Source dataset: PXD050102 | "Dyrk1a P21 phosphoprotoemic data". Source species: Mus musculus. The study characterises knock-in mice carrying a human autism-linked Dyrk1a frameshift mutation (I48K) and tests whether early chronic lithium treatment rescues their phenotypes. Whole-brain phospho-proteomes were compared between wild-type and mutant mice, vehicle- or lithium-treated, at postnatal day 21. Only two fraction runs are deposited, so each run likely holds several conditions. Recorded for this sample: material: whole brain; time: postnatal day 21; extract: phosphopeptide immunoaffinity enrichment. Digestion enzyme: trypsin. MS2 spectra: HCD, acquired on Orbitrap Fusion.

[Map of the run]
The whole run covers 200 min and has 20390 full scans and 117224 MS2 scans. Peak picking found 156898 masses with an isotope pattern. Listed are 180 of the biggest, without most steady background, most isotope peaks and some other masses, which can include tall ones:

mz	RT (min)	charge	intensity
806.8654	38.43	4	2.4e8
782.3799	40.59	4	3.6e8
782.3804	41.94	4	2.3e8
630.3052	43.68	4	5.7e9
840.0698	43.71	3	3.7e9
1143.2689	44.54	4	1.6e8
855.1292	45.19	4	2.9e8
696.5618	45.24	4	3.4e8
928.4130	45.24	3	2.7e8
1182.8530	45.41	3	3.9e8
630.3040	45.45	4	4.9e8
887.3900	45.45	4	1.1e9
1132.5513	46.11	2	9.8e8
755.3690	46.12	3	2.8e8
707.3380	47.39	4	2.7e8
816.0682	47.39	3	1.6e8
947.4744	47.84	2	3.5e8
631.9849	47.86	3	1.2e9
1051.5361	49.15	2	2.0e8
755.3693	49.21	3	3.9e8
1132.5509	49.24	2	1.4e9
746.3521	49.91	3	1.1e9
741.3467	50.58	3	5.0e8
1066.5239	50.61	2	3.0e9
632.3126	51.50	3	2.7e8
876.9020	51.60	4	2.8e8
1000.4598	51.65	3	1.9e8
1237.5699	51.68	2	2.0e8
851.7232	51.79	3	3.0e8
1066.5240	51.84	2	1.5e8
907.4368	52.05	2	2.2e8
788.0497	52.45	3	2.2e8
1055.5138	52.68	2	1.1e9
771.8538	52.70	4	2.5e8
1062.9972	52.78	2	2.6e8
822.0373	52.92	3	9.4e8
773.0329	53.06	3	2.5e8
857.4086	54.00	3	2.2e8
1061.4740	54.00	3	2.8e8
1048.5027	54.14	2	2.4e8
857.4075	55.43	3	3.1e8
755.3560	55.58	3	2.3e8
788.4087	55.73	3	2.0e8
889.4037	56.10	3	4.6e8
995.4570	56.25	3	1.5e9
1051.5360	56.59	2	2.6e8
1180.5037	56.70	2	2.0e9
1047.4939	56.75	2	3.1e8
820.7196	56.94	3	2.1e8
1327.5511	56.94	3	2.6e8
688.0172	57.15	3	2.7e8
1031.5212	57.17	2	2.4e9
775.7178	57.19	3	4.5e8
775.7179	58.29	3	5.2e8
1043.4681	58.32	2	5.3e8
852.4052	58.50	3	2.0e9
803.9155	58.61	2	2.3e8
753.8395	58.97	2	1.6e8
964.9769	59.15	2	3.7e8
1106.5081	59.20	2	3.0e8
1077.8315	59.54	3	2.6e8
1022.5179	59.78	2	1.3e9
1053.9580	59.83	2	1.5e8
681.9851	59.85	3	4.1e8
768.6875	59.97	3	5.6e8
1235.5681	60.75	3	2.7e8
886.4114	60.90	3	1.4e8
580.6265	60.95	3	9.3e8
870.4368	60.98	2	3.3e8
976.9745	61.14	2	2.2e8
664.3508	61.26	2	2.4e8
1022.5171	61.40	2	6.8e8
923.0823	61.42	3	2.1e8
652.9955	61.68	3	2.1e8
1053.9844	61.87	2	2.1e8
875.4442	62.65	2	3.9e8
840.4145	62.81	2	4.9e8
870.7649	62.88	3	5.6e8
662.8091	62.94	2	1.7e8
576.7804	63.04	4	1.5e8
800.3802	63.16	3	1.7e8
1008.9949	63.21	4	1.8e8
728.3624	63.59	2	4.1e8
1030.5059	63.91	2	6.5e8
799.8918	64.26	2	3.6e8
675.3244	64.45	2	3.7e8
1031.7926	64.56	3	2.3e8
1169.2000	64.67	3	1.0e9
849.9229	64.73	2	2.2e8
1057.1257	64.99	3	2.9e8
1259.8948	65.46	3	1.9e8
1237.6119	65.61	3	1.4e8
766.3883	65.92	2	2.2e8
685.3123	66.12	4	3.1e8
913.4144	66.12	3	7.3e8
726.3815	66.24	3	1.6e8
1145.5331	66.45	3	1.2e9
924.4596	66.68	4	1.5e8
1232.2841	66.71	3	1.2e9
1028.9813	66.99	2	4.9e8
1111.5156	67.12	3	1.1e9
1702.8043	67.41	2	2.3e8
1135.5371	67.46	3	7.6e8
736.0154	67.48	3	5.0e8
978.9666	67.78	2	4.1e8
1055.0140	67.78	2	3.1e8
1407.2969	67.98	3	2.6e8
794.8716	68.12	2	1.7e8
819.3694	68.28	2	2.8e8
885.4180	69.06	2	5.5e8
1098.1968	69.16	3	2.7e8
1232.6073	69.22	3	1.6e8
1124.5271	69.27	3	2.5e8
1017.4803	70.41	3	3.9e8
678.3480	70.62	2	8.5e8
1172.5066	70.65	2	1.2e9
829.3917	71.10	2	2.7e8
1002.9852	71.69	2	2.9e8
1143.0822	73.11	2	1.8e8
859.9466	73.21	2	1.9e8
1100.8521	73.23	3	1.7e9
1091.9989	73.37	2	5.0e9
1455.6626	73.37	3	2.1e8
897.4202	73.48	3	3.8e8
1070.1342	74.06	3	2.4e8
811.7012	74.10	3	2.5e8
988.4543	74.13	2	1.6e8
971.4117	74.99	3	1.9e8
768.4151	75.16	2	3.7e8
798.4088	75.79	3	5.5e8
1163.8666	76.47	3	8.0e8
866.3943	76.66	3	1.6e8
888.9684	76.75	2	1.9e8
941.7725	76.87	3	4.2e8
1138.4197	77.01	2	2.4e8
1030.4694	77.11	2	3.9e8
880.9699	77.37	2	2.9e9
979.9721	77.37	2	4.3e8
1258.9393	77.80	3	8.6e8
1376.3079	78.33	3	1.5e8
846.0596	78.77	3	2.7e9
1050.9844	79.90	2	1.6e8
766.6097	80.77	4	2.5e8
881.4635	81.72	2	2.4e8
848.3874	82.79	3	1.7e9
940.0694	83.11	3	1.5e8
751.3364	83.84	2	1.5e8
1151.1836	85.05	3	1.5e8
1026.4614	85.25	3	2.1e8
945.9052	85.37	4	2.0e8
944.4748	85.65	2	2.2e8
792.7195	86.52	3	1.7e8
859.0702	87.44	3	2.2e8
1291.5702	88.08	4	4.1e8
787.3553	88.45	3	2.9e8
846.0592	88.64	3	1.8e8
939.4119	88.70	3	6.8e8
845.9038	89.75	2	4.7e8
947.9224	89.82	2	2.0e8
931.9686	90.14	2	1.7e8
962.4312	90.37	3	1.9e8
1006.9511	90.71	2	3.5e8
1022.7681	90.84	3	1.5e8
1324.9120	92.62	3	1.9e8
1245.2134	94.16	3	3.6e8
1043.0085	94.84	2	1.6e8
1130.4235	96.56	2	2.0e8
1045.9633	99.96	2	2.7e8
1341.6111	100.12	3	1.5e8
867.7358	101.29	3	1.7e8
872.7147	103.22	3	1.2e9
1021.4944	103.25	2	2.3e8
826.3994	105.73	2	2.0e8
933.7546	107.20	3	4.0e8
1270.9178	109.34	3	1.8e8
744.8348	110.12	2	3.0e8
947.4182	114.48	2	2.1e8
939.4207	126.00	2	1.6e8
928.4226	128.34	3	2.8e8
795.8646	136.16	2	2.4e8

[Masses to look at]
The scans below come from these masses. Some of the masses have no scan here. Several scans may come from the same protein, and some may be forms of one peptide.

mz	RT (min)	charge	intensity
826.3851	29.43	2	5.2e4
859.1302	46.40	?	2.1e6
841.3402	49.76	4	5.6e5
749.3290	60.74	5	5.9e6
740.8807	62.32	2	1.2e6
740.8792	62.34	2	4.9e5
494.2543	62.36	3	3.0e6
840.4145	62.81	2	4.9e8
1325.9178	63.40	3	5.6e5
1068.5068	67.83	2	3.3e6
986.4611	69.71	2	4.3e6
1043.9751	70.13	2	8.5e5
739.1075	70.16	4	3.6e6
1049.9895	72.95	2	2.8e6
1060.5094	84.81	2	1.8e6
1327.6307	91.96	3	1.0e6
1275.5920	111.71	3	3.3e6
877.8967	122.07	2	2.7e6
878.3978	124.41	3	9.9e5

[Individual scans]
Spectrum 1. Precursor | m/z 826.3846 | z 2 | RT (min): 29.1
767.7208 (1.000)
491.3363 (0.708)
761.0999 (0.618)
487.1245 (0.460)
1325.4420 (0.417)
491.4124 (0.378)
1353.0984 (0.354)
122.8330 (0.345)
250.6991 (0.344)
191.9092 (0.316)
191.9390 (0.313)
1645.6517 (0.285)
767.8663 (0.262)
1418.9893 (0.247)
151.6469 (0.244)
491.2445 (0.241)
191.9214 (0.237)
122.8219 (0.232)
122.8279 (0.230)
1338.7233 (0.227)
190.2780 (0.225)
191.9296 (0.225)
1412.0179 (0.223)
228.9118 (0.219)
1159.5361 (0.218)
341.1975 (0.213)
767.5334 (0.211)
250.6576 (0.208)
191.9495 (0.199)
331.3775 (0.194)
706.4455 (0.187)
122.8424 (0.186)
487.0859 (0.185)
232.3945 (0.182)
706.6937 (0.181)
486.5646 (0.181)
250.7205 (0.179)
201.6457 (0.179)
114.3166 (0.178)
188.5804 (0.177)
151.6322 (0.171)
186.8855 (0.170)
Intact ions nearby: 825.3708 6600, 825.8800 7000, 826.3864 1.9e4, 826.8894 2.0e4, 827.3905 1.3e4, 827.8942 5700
Likeliest peptide: none found

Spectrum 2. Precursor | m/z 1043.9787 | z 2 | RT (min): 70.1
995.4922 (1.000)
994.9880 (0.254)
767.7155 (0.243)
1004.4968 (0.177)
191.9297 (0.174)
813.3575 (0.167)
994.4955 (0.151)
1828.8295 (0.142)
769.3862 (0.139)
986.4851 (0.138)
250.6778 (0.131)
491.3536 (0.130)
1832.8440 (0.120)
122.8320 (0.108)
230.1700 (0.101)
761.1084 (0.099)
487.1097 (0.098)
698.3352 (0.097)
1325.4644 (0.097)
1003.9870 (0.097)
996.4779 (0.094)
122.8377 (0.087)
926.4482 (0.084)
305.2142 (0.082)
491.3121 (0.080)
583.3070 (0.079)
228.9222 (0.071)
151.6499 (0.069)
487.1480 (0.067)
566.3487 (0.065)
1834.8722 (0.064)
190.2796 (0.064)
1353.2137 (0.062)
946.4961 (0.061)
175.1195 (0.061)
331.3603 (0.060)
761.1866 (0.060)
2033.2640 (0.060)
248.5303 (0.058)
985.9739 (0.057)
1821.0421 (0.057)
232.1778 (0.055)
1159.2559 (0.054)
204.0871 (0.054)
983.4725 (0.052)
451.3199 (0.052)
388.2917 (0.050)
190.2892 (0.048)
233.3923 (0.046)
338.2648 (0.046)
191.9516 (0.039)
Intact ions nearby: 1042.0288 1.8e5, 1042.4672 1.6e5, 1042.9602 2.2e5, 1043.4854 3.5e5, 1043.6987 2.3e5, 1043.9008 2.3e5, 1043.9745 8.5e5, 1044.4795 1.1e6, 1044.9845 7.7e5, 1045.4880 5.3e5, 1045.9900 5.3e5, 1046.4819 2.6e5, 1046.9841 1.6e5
Likeliest peptide: (+304.21)-YDDDIS(+79.97)PSEDK(+304.21)D, moderate
From: Kinesin light chain 1 (Klc1, O88447), if the peptide is right
Explained peaks: 566.3487 y2, 994.4955 y6, 583.3070 b2, 698.3352 b3, 813.3575 b4, 926.4482 b5, 994.9880 precursor-H3PO4^2, 305.2142 cleaved tag

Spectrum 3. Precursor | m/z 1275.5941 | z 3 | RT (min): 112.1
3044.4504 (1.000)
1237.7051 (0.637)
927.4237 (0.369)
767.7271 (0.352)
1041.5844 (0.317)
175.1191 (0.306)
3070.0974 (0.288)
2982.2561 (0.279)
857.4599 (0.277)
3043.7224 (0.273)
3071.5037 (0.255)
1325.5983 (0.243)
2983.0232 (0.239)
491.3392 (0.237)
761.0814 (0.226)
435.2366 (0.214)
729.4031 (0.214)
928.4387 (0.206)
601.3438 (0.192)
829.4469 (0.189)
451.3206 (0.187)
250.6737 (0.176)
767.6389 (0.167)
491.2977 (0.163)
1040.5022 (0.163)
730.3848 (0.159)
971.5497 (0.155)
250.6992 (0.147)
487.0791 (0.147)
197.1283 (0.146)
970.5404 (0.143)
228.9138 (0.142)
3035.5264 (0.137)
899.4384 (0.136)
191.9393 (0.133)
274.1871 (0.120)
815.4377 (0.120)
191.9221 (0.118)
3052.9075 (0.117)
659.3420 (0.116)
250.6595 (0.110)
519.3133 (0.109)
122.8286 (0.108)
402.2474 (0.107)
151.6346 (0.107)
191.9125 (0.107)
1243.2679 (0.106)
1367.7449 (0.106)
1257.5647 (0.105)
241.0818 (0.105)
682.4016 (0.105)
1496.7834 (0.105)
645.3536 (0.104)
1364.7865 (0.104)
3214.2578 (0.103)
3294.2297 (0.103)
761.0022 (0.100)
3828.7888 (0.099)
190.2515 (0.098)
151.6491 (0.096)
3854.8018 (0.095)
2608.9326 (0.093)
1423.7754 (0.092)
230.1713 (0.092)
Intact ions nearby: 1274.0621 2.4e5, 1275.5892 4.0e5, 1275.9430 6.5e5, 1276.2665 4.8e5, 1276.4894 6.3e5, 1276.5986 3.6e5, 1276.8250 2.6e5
Likeliest peptide: (+304.21)-GNNS(+79.97)AVGSNADLTIEEDEEEEPVALQQAQQVR, strong
From: Caveolae-associated protein 2 (Cavin2, Q63918)
Explained peaks: 175.1191 y1, 274.1871 y2, 402.2474 y3, 601.3438 y5, 729.4031 y6, 857.4599 y7, 970.5404 y8, 1041.5844 y9, 1237.7051 y11, 927.4237 b6, 659.3420 b4-H3PO4, 730.3848 b5-H3PO4, 829.4469 b6-H3PO4, 899.4384 a6, 971.5497 y8+i

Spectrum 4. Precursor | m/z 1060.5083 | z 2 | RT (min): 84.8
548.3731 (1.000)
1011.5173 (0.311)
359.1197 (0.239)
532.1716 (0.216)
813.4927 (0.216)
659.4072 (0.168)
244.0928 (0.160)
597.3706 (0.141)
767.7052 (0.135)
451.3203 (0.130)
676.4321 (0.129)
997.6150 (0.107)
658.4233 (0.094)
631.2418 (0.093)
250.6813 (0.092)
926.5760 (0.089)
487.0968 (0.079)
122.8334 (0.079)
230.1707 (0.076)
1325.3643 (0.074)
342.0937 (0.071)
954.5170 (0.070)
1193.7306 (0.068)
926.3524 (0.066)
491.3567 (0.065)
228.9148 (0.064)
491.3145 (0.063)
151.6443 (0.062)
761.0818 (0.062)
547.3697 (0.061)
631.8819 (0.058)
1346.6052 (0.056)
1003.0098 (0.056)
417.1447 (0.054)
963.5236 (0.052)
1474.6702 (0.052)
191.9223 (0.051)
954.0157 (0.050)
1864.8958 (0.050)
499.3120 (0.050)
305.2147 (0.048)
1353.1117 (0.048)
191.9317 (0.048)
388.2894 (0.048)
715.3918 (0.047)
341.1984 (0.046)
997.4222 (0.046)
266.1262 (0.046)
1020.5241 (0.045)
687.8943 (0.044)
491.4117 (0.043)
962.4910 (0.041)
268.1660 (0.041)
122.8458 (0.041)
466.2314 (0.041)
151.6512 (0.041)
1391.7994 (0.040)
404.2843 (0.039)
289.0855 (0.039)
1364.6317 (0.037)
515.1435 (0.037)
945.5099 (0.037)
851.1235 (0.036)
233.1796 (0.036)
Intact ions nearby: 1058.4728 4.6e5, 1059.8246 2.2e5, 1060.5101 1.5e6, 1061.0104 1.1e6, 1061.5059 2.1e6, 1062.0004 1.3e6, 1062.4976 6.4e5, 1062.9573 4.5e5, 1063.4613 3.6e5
Likeliest peptide: (+42.01)-MDQDVES(+79.97)PVAIHQPK(+304.21), very strong
From: G protein-activated inward rectifier potassium channel 2 (Kcnj6, P48542)
Explained peaks: 451.3203 y1, 548.3731 y2, 676.4321 y3, 813.4927 y4, 926.5760 y5, 997.6150 y6, 1193.7306 y8, 597.3706 y8^2, 289.0855 b2, 417.1447 b3, 532.1716 b4, 631.2418 b5, 658.4233 y3-H2O, 659.4072 y3-NH3, 631.8819 y9-H3PO4^2, 1391.7994 y10-H3PO4, 515.1435 b4-NH3, 926.3524 b8-H3PO4, 1346.6052 b12-H3PO4, 1474.6702 b13-H3PO4, 1011.5173 precursor-H3PO4^2, 244.0928 int(DQ), 266.1262 int(HQ), 268.1660 int(PVA), 359.1197 int(DQD), 305.2147 cleaved tag

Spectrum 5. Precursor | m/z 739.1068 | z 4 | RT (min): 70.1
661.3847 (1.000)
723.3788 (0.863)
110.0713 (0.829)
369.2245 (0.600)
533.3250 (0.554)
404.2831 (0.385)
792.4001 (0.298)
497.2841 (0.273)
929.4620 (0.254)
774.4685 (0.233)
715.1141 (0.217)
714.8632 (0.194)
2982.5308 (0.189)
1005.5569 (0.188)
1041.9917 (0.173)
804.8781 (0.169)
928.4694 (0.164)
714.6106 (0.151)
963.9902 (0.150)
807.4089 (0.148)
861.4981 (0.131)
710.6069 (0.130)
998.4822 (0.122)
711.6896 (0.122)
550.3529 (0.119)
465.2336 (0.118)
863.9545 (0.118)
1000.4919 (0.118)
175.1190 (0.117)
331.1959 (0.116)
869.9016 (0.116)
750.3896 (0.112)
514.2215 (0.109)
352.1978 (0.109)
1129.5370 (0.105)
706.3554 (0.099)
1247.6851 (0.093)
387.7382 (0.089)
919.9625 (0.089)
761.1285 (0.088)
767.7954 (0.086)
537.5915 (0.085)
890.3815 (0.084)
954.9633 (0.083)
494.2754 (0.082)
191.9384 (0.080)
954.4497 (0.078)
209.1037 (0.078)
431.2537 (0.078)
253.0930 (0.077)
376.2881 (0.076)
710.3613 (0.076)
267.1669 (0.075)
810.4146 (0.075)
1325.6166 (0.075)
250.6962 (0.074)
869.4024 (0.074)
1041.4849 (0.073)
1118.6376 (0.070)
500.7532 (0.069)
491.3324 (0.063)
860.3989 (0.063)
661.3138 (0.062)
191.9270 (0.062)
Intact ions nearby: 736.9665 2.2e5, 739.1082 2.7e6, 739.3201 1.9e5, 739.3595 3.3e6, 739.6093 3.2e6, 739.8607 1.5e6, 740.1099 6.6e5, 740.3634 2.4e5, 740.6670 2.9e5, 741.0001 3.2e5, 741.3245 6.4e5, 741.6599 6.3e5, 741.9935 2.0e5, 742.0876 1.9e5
Likeliest peptide: (+304.21)-VEQLSSGLEHDNLEAHS(+79.97)PEQPPR, very strong
From: Pyridoxal-dependent decarboxylase domain-containing protein 1 (Pdxdc1, Q99K01)
Explained peaks: 175.1190 y1, 369.2245 y3, 497.2841 y4, 723.3788 y6, 890.3815 y7, 514.2215 y8^2, 404.2831 b1, 533.3250 b2, 661.3847 b3, 774.4685 b4, 861.4981 b5, 1005.5569 b7, 1118.6376 b8, 1247.6851 b9, 750.3896 b11^2, 807.4089 b12^2, 863.9545 b13^2, 928.4694 b14^2, 963.9902 b15^2, 352.1978 y3-NH3, 706.3554 y6-NH3, 792.4001 y7-H3PO4, 929.4620 y8-H3PO4, 465.2336 y8-H3PO4^2, 1000.4919 y9-H3PO4, 500.7532 y9-H3PO4^2, 1129.5370 y10-H3PO4, 804.8781 y14-H3PO4^2, 869.4024 y15-H3PO4^2, 954.4497 y17-H3PO4^2, 1041.4849 y19-H3PO4^2, 919.9625 b14-NH3^2, 376.2881 a1, 714.6106 precursor-H3PO4^4, 209.1037 int(AH), 253.0930 int(HD), 110.0713 immonium H, 714.8632 precursor-H3PO4^4+i, 715.1141 precursor-H3PO4^4+2i, 869.9016 y15-H3PO4^2+i, 1041.9917 y19-H3PO4^2+i

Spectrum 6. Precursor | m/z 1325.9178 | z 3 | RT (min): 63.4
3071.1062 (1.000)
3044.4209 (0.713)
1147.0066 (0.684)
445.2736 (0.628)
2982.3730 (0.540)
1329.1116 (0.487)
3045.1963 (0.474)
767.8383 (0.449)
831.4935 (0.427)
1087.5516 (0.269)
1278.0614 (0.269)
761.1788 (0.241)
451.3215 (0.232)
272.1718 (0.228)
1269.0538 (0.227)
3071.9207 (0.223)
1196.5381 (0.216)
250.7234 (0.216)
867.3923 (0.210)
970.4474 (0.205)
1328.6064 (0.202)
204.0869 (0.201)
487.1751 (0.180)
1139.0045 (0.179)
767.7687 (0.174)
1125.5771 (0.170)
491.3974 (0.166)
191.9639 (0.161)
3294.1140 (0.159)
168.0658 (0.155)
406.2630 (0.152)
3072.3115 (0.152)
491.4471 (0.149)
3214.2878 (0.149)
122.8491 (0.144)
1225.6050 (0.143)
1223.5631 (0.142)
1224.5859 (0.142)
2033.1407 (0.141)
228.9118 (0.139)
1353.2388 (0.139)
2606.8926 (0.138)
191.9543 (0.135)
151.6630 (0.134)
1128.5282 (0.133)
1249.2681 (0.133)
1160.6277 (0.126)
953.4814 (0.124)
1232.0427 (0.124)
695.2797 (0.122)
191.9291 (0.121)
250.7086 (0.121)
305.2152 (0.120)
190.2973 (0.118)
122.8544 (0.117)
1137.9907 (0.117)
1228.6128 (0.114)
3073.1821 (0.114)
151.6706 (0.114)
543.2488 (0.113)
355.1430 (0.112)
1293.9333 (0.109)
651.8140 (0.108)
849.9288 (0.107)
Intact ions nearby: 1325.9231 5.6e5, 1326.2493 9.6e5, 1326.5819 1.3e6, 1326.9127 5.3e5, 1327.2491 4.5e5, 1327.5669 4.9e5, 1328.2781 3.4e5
Likeliest peptide: (+304.21)-GT(+79.97)PSGT(+79.97)PATSPPPAPPC(+57.02)PQDDC(+57.02)VHGSAAQASATAPR, weak; or (+304.21)-GT(+79.97)PSGTPATS(+79.97)PPPAPPC(+57.02)PQDDC(+57.02)VHGSAAQASATAPR, very weak; or (+304.21)-GT(+79.97)PS(+79.97)GTPATSPPPAPPC(+57.02)PQDDC(+57.02)VHGSAAQASATAPR, very weak
Too few site-determining ions to place the modification firmly.
From: Hamartin (Tsc1, Q9EP53), if the peptide is right
Explained peaks for the leading candidate: 272.1718 y2, 1087.5516 y12, 1147.0066 y22^2, 543.2488 b2, 1137.9907 y22-H2O^2, 445.2736 b2-H3PO4, 867.3923 b6-H3PO4, 1223.5631 b10-H3PO4, 305.2152 cleaved tag

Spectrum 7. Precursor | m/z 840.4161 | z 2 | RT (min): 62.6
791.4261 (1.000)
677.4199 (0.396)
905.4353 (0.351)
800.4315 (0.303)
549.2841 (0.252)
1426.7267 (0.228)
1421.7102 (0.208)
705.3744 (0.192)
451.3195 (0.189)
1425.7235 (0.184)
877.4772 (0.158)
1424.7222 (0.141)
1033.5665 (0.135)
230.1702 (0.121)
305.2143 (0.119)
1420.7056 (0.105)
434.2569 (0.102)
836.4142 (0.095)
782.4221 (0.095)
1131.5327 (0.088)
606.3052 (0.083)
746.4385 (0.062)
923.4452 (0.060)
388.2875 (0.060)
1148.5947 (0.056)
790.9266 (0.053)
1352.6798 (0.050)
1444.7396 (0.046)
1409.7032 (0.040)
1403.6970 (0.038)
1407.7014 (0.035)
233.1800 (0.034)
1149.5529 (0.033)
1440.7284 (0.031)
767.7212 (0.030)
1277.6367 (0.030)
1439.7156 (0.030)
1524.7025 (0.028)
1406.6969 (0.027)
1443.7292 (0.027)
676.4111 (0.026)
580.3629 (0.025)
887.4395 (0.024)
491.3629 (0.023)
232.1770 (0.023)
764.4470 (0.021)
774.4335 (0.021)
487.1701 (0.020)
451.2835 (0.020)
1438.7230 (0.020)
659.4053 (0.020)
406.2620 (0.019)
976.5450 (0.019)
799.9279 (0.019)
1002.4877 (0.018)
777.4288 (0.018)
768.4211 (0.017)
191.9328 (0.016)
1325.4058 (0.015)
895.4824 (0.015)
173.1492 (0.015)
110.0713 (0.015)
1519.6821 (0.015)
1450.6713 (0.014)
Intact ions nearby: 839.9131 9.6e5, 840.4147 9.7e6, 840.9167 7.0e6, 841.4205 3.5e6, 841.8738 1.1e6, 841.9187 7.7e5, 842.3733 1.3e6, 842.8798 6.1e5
Likeliest peptide: (+304.21)-EDGVMS(+79.97)PEK(+304.21), very strong
From: Reticulon-4 (Rtn4, Q99P72)
Explained peaks: 451.3195 y1, 580.3629 y2, 677.4199 y3, 434.2569 b1, 549.2841 b2, 606.3052 b3, 705.3744 b4, 836.4142 b5, 659.4053 y3-H2O, 746.4385 y4-H3PO4, 877.4772 y5-H3PO4, 976.5450 y6-H3PO4, 1033.5665 y7-H3PO4, 1148.5947 y8-H3PO4, 905.4353 b6-H3PO4, 1002.4877 b7-H3PO4, 406.2620 a1, 791.4261 precursor-H3PO4^2, 305.2143 cleaved tag

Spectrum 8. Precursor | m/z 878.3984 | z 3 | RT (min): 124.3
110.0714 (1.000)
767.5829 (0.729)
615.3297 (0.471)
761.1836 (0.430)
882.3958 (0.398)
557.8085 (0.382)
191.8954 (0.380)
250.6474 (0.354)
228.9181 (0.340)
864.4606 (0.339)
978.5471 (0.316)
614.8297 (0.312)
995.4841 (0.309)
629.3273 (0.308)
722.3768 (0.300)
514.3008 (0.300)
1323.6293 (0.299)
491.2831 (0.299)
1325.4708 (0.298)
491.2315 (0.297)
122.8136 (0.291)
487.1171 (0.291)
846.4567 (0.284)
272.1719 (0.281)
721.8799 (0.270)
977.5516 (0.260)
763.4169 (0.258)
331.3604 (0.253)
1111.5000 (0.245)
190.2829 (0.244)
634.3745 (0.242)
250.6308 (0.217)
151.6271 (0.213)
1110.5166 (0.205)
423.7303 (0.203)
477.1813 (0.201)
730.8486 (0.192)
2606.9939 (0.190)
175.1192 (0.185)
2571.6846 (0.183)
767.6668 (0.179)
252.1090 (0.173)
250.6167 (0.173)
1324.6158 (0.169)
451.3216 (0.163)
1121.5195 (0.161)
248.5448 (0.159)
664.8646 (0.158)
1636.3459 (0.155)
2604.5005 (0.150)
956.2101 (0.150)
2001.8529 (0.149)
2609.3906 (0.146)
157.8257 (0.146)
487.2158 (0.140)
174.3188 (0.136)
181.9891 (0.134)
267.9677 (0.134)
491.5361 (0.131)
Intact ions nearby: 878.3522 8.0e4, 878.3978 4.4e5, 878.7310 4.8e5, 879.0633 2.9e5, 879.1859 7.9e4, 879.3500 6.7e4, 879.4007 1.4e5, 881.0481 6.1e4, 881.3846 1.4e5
Likeliest peptide: (+304.21)-SLEETLHNVDLS(+79.97)S(+79.97)DDELPR, very strong
From: Caveolae-associated protein 2 (Cavin2, Q63918)
Explained peaks: 175.1192 y1, 272.1719 y2, 514.3008 y4, 629.3273 y5, 634.3745 b3, 763.4169 b4, 864.4606 b5, 977.5516 b6, 557.8085 b7^2, 614.8297 b8^2, 721.8799 b10^2, 846.4567 b5-H2O, 110.0714 immonium H, 615.3297 b8^2+i, 722.3768 b10^2+i, 978.5471 b6+i

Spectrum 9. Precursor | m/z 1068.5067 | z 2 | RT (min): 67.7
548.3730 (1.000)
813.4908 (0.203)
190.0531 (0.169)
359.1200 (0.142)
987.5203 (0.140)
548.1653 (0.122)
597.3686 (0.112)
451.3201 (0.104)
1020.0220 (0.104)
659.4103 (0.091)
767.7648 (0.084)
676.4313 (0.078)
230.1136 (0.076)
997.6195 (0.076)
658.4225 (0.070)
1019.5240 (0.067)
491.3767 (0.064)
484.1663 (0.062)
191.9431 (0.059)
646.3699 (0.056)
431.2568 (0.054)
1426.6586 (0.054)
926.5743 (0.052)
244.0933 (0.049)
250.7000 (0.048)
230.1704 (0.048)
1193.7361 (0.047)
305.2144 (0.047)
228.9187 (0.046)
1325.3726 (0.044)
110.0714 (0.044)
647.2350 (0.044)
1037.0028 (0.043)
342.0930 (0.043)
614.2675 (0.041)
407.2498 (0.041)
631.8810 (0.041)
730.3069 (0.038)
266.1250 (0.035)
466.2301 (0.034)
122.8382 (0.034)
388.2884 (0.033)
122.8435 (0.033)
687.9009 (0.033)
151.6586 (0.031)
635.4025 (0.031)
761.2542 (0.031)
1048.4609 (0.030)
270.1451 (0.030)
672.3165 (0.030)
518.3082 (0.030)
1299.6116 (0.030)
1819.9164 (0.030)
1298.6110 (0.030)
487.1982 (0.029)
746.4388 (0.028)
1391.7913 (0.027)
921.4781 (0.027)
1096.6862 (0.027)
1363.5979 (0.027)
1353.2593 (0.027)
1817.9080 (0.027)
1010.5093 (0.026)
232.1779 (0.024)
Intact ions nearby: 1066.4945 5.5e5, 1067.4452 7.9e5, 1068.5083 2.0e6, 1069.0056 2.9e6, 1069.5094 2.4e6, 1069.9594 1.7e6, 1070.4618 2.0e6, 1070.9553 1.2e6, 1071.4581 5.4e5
Relative to scan 4, the neutral mass is about 16.00 Da heavier. Recurring here: that scan's y1, y2, y3, y4, y5, y6, y8 and y8^2. Moved by the same mass: scan 4's b4 to 548.1653, b5 to 647.2350.
Likeliest peptide: (+42.01)-M(+15.99)DQDVES(+79.97)PVAIHQPK(+304.21), very strong
From: G protein-activated inward rectifier potassium channel 2 (Kcnj6, P48542)
Explained peaks: 451.3201 y1, 548.3730 y2, 676.4313 y3, 813.4908 y4, 926.5743 y5, 997.6195 y6, 1096.6862 y7, 1193.7361 y8, 597.3686 y8^2, 190.0531 b1, 548.1653 b4, 647.2350 b5, 658.4225 y3-H2O, 659.4103 y3-NH3, 631.8810 y9-H3PO4^2, 1391.7913 y10-H3PO4, 484.1663 b4-CH4SO, 1019.5240 precursor-H3PO4^2, 244.0933 int(DQ), 266.1250 int(HQ), 359.1200 int(DQD), 518.3082 int(PVAIH), 646.3699 int(PVAIHQ), 110.0714 immonium H, 305.2144 cleaved tag, 1020.0220 precursor-H3PO4^2+i

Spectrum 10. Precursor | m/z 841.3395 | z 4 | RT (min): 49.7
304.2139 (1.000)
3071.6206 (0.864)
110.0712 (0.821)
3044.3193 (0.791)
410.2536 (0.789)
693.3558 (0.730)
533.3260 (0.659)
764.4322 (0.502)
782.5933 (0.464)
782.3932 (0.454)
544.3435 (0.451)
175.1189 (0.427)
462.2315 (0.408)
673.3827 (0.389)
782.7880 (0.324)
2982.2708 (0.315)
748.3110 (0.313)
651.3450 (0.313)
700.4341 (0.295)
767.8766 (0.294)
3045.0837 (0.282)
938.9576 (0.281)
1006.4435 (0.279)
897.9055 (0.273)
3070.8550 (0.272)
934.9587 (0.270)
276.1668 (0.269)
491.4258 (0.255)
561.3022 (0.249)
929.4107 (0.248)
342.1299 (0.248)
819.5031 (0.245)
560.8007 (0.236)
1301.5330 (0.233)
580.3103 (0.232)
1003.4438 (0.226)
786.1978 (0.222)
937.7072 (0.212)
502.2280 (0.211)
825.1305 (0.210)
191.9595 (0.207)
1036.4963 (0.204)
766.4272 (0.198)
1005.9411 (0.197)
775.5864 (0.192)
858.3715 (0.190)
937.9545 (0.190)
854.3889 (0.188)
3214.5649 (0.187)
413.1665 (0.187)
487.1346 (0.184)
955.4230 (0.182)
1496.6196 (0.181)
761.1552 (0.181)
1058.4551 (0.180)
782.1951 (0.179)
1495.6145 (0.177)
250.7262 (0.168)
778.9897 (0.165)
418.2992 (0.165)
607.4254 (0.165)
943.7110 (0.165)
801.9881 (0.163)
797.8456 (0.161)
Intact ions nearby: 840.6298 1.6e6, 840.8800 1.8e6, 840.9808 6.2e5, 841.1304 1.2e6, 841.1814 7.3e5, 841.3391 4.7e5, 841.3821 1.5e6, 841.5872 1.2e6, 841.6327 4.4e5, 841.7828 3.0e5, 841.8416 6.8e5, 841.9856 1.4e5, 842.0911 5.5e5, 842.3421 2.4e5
Likeliest peptide: (+304.21)-LDC(+57.02)C(+57.02)S(+79.97)DGC(+57.02)TDSLVGHNEEASGHN(+0.98)GETR, strong
From: Hamartin (Tsc1, Q9EP53)
Explained peaks: 175.1189 y1, 276.1668 y2, 462.2315 y4, 858.3715 y8, 929.4107 y9, 1058.4551 y10, 1301.5330 y12, 1495.6145 y14, 748.3110 y14^2, 797.8456 y15^2, 854.3889 y16^2, 897.9055 y17^2, 955.4230 y18^2, 1005.9411 y19^2, 418.2992 b1, 533.3260 b2, 693.3558 b3, 110.0712 immonium H, 1006.4435 y19^2+i, 1496.6196 y14+i

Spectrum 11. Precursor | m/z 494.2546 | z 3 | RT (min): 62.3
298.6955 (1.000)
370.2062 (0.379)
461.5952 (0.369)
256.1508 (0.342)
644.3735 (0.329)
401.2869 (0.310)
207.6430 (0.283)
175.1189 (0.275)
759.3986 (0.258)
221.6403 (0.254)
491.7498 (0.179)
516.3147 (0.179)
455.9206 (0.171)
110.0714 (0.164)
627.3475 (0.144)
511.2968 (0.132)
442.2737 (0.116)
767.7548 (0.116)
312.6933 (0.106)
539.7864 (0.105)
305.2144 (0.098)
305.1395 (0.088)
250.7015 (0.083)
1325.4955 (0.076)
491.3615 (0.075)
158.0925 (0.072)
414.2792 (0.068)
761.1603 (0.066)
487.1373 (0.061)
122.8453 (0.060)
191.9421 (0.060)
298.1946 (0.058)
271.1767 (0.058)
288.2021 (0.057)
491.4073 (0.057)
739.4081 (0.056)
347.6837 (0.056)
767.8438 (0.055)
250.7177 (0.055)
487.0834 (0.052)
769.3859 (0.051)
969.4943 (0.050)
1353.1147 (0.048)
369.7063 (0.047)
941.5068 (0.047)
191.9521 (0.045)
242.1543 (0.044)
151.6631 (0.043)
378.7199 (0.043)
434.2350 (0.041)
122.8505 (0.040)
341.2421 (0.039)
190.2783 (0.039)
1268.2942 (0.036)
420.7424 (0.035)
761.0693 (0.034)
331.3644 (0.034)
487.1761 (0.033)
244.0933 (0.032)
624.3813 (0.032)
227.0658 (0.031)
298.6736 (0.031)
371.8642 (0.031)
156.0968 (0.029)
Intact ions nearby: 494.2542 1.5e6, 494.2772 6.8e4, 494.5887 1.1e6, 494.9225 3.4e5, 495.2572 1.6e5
Likeliest peptide: (+304.21)-HS(+79.97)LDQDLLR, very strong
From: Isoform 2 of Serine/threonine-protein kinase TAO2 (Taok2, Q6ZQ29-2) (or a close relative)
Explained peaks: 175.1189 y1, 288.2021 y2, 401.2869 y3, 516.3147 y4, 644.3735 y5, 759.3986 y6, 442.2737 b1, 221.6403 b1^2, 305.1395 b2^2, 158.0925 y1-NH3, 271.1767 y2-NH3, 627.3475 y5-NH3, 941.5068 y8-H3PO4, 511.2968 b2-H3PO4, 256.1508 b2-H3PO4^2, 624.3813 b3-H3PO4, 312.6933 b3-H3PO4^2, 739.4081 b4-H3PO4, 370.2062 b4-H3PO4^2, 434.2350 b5-H3PO4^2, 491.7498 b6-H3PO4^2, 414.2792 a1, 461.5952 precursor-H3PO4^3, 244.0933 int(DQ), 110.0714 immonium H, 305.2144 cleaved tag

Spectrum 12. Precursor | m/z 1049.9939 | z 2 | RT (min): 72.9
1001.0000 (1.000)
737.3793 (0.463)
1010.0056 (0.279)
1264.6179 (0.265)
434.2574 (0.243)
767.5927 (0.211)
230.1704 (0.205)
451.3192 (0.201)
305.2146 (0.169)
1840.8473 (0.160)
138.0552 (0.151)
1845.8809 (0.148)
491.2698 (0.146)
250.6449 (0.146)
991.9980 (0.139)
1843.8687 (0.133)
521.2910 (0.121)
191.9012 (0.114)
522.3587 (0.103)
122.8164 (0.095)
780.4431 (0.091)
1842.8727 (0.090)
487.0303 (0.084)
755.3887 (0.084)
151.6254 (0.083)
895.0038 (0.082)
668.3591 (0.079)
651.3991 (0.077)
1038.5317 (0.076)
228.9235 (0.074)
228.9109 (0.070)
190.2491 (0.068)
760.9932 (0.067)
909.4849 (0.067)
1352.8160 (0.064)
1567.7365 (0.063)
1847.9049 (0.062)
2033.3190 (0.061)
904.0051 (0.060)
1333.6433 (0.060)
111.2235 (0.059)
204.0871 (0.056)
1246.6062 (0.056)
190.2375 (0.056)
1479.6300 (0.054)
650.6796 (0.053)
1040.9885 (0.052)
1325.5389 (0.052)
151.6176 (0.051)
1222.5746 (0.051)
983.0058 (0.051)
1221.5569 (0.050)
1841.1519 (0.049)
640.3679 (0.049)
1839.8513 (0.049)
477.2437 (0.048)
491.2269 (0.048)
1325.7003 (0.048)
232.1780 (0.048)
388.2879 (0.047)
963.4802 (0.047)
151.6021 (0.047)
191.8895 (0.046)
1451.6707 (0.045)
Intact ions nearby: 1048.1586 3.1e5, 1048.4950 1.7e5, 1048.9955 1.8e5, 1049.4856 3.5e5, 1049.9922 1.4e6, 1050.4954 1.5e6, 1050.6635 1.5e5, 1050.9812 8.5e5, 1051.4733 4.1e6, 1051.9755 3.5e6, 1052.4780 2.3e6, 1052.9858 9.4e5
Likeliest peptide: (+304.21)-ESFS(+79.97)PEEEEEAK(+304.21), very strong
From: AHNAK nucleoprotein 2 (Ahnak2, A0A7N9VR94)
Explained peaks: 451.3192 y1, 522.3587 y2, 651.3991 y3, 780.4431 y4, 909.4849 y5, 1038.5317 y6, 1264.6179 y8, 434.2574 b1, 521.2910 b2, 668.3591 b3, 1246.6062 y8-H2O, 1333.6433 y9-H3PO4, 1567.7365 y11-H3PO4, 737.3793 b4-H3PO4, 963.4802 b6-H3PO4, 1221.5569 b8-H3PO4, 1479.6300 b10-H3PO4, 640.3679 a3, 1001.0000 precursor-H3PO4^2, 1040.9885 precursor-H2O^2, 305.2146 cleaved tag

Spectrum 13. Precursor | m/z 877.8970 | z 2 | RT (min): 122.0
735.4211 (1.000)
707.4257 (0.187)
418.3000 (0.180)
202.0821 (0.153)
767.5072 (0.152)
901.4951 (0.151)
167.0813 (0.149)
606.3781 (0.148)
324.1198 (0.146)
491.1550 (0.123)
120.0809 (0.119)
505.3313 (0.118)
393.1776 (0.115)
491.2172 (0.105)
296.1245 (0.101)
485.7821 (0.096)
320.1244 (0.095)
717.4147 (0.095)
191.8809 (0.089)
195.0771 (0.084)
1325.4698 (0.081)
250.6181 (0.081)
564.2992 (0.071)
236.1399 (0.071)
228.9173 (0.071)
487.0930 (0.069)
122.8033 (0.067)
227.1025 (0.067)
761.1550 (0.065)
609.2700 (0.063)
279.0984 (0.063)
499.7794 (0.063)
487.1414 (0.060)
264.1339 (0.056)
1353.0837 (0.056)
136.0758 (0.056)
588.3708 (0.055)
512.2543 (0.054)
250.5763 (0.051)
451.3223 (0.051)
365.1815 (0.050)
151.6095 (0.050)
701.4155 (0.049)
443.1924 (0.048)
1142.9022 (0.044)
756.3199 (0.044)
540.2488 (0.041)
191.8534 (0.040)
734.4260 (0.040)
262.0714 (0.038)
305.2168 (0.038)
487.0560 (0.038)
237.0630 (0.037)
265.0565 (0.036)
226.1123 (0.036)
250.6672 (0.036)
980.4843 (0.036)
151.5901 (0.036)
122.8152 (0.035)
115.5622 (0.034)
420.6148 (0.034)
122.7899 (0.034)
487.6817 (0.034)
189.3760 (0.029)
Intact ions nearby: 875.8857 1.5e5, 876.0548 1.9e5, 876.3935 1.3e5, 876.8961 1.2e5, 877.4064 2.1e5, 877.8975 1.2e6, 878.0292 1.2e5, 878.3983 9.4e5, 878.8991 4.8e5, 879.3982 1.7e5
Likeliest peptide: (+304.21)-LSTEPS(+79.97)PEFSNY, very strong
From: Reticulon-4 (Rtn4, Q99P72)
Explained peaks: 296.1245 y2, 756.3199 y6, 418.3000 b1, 505.3313 b2, 606.3781 b3, 735.4211 b4, 279.0984 y2-NH3, 588.3708 b3-H2O, 717.4147 b4-H2O, 901.4951 b6-H3PO4, 707.4257 a4, 491.1550 int(EPS(+79.97)P), 120.0809 immonium F, 136.0758 immonium Y, 305.2168 cleaved tag

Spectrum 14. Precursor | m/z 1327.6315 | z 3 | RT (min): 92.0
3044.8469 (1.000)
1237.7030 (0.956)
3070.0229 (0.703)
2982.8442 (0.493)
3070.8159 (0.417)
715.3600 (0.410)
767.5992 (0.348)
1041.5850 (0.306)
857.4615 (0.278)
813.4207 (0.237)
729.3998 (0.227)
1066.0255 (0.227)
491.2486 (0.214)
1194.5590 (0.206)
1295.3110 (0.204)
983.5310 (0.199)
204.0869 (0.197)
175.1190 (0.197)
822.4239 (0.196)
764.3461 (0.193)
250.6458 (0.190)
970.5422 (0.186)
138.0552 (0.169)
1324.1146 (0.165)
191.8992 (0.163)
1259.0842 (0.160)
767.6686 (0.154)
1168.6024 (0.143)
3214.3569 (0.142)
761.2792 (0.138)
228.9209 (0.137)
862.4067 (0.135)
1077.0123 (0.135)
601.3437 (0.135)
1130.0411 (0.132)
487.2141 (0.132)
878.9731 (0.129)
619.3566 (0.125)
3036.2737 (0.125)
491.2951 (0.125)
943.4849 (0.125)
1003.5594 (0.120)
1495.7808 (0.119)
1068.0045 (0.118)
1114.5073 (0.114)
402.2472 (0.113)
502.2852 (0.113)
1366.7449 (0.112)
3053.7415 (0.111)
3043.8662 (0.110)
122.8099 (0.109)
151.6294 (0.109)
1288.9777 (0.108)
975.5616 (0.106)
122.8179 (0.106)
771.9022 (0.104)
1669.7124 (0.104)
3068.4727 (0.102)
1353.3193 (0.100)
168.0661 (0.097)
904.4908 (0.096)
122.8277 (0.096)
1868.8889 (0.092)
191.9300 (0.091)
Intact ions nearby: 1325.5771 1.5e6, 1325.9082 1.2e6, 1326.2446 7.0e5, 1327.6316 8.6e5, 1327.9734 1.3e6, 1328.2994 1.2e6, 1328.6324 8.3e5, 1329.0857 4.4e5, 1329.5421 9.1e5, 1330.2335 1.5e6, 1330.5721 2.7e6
Relative to scan 3, this peptide measures about 156.11 Da heavier. Shared peaks include scan 3's y1, y3, y5, y6, y7, y8, y9 and y11.
Likeliest peptide: (+304.21)-RGNNSAVGS(+79.97)NADLTIEEDEEEEPVALQQAQQVR, very strong
From: Caveolae-associated protein 2 (Cavin2, Q63918)
Explained peaks: 175.1190 y1, 402.2472 y3, 601.3437 y5, 729.3998 y6, 857.4615 y7, 970.5422 y8, 1041.5850 y9, 1237.7030 y11, 619.3566 y11^2, 1366.7449 y12, 1495.7808 y13, 1868.8889 y16, 904.4908 b6, 1003.5594 b7, 502.2852 b7^2, 764.3461 b12^2, 1114.5073 b18^2, 715.3600 b12-H3PO4^2, 771.9022 b13-H3PO4^2, 822.4239 b14-H3PO4^2, 862.4067 b14-H2O^2, 878.9731 b15-H3PO4^2, 943.4849 b16-H3PO4^2, 1130.0411 b19-H3PO4^2, 1194.5590 b20-H3PO4^2, 1259.0842 b21-H3PO4^2, 975.5616 a7

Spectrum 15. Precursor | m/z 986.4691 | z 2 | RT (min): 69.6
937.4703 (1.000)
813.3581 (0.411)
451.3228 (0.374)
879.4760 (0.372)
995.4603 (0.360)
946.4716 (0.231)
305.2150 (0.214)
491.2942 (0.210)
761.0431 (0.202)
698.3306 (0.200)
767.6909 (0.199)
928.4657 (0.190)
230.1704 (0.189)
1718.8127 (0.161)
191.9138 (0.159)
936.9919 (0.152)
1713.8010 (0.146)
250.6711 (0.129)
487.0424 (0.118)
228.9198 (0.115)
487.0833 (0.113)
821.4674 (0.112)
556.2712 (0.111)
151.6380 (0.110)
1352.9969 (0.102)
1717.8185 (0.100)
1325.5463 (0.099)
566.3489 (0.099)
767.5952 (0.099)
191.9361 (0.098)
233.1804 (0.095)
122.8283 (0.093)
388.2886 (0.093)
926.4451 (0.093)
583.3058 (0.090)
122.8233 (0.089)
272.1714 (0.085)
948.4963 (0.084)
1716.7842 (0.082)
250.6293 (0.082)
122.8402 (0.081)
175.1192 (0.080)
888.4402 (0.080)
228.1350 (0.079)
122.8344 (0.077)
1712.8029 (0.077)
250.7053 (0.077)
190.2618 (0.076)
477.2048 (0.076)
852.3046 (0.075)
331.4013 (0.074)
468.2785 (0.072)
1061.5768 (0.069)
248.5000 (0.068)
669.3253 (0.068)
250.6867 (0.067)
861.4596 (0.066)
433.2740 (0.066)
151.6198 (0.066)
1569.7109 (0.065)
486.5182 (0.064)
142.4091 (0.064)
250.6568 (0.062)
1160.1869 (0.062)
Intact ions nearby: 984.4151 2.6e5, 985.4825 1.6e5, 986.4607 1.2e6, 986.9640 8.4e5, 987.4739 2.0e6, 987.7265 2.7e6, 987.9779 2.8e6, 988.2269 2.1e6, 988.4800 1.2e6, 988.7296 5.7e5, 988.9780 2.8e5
Likeliest peptide: (+304.21)-YDDDIS(+79.97)PSEDK(+304.21), strong
From: Kinesin light chain 1 (Klc1, O88447)
Explained peaks: 451.3228 y1, 566.3489 y2, 879.4760 y5, 468.2785 b1, 583.3058 b2, 698.3306 b3, 813.3581 b4, 926.4451 b5, 861.4596 y5-H2O, 948.4963 y6-H3PO4, 1061.5768 y7-H3PO4, 995.4603 b6-H3PO4, 937.4703 precursor-H3PO4^2, 305.2150 cleaved tag

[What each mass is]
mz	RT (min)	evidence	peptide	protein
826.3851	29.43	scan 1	unassigned	-
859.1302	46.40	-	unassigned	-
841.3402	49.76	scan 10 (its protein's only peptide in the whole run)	(+304.21)-LDC(+57.02)C(+57.02)S(+79.97)DGC(+57.02)TDSLVGHNEEASGHN(+0.98)GETR	Tsc1 (rests on one peptide)
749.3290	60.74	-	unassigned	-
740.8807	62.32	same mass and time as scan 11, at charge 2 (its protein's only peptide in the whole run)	(+304.21)-HS(+79.97)LDQDLLR	Taok2 (or a close relative) (rests on one peptide)
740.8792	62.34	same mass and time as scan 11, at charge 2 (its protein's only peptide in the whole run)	(+304.21)-HS(+79.97)LDQDLLR	Taok2 (or a close relative) (rests on one peptide)
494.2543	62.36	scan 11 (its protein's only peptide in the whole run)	(+304.21)-HS(+79.97)LDQDLLR	Taok2 (or a close relative) (rests on one peptide)
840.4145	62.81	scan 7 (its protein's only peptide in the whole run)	(+304.21)-EDGVMS(+79.97)PEK(+304.21)	Rtn4 (rests on one peptide)
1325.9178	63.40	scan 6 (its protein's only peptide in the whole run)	(+304.21)-GT(+79.97)PSGT(+79.97)PATSPPPAPPC(+57.02)PQDDC(+57.02)VHGSAAQASATAPR (only a guess)	Tsc1, if the peptide is right (rests on one peptide)
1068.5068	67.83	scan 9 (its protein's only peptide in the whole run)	(+42.01)-M(+15.99)DQDVES(+79.97)PVAIHQPK(+304.21)	Kcnj6 (rests on one peptide)
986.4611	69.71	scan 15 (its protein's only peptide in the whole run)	(+304.21)-YDDDIS(+79.97)PSEDK(+304.21)	Klc1 (rests on one peptide)
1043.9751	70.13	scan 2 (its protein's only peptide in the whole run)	(+304.21)-YDDDIS(+79.97)PSEDK(+304.21)D (uncertain)	Klc1, if the peptide is right (rests on one peptide)
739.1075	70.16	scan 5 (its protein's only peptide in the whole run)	(+304.21)-VEQLSSGLEHDNLEAHS(+79.97)PEQPPR	Pdxdc1 (rests on one peptide)
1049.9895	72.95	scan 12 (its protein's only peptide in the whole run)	(+304.21)-ESFS(+79.97)PEEEEEAK(+304.21)	Ahnak2 (rests on one peptide)
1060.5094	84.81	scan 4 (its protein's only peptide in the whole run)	(+42.01)-MDQDVES(+79.97)PVAIHQPK(+304.21)	Kcnj6 (rests on one peptide)
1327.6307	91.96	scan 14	(+304.21)-RGNNSAVGS(+79.97)NADLTIEEDEEEEPVALQQAQQVR	Cavin2
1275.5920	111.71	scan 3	(+304.21)-GNNS(+79.97)AVGSNADLTIEEDEEEEPVALQQAQQVR	Cavin2
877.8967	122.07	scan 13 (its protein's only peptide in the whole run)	(+304.21)-LSTEPS(+79.97)PEFSNY	Rtn4 (rests on one peptide)
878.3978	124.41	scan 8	(+304.21)-SLEETLHNVDLS(+79.97)S(+79.97)DDELPR	Cavin2

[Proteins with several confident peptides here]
- Scans 3, 8 and 14: 3 peptides of Caveolae-associated protein 2 (Cavin2, Q63918). These scans cover residues 192-210 and 355-387 of its 418 residues.
- Scans 7 and 13: 2 peptides of Reticulon-4 (Rtn4, Q99P72). These scans cover residues 339-347 and 685-696 of its 1162 residues.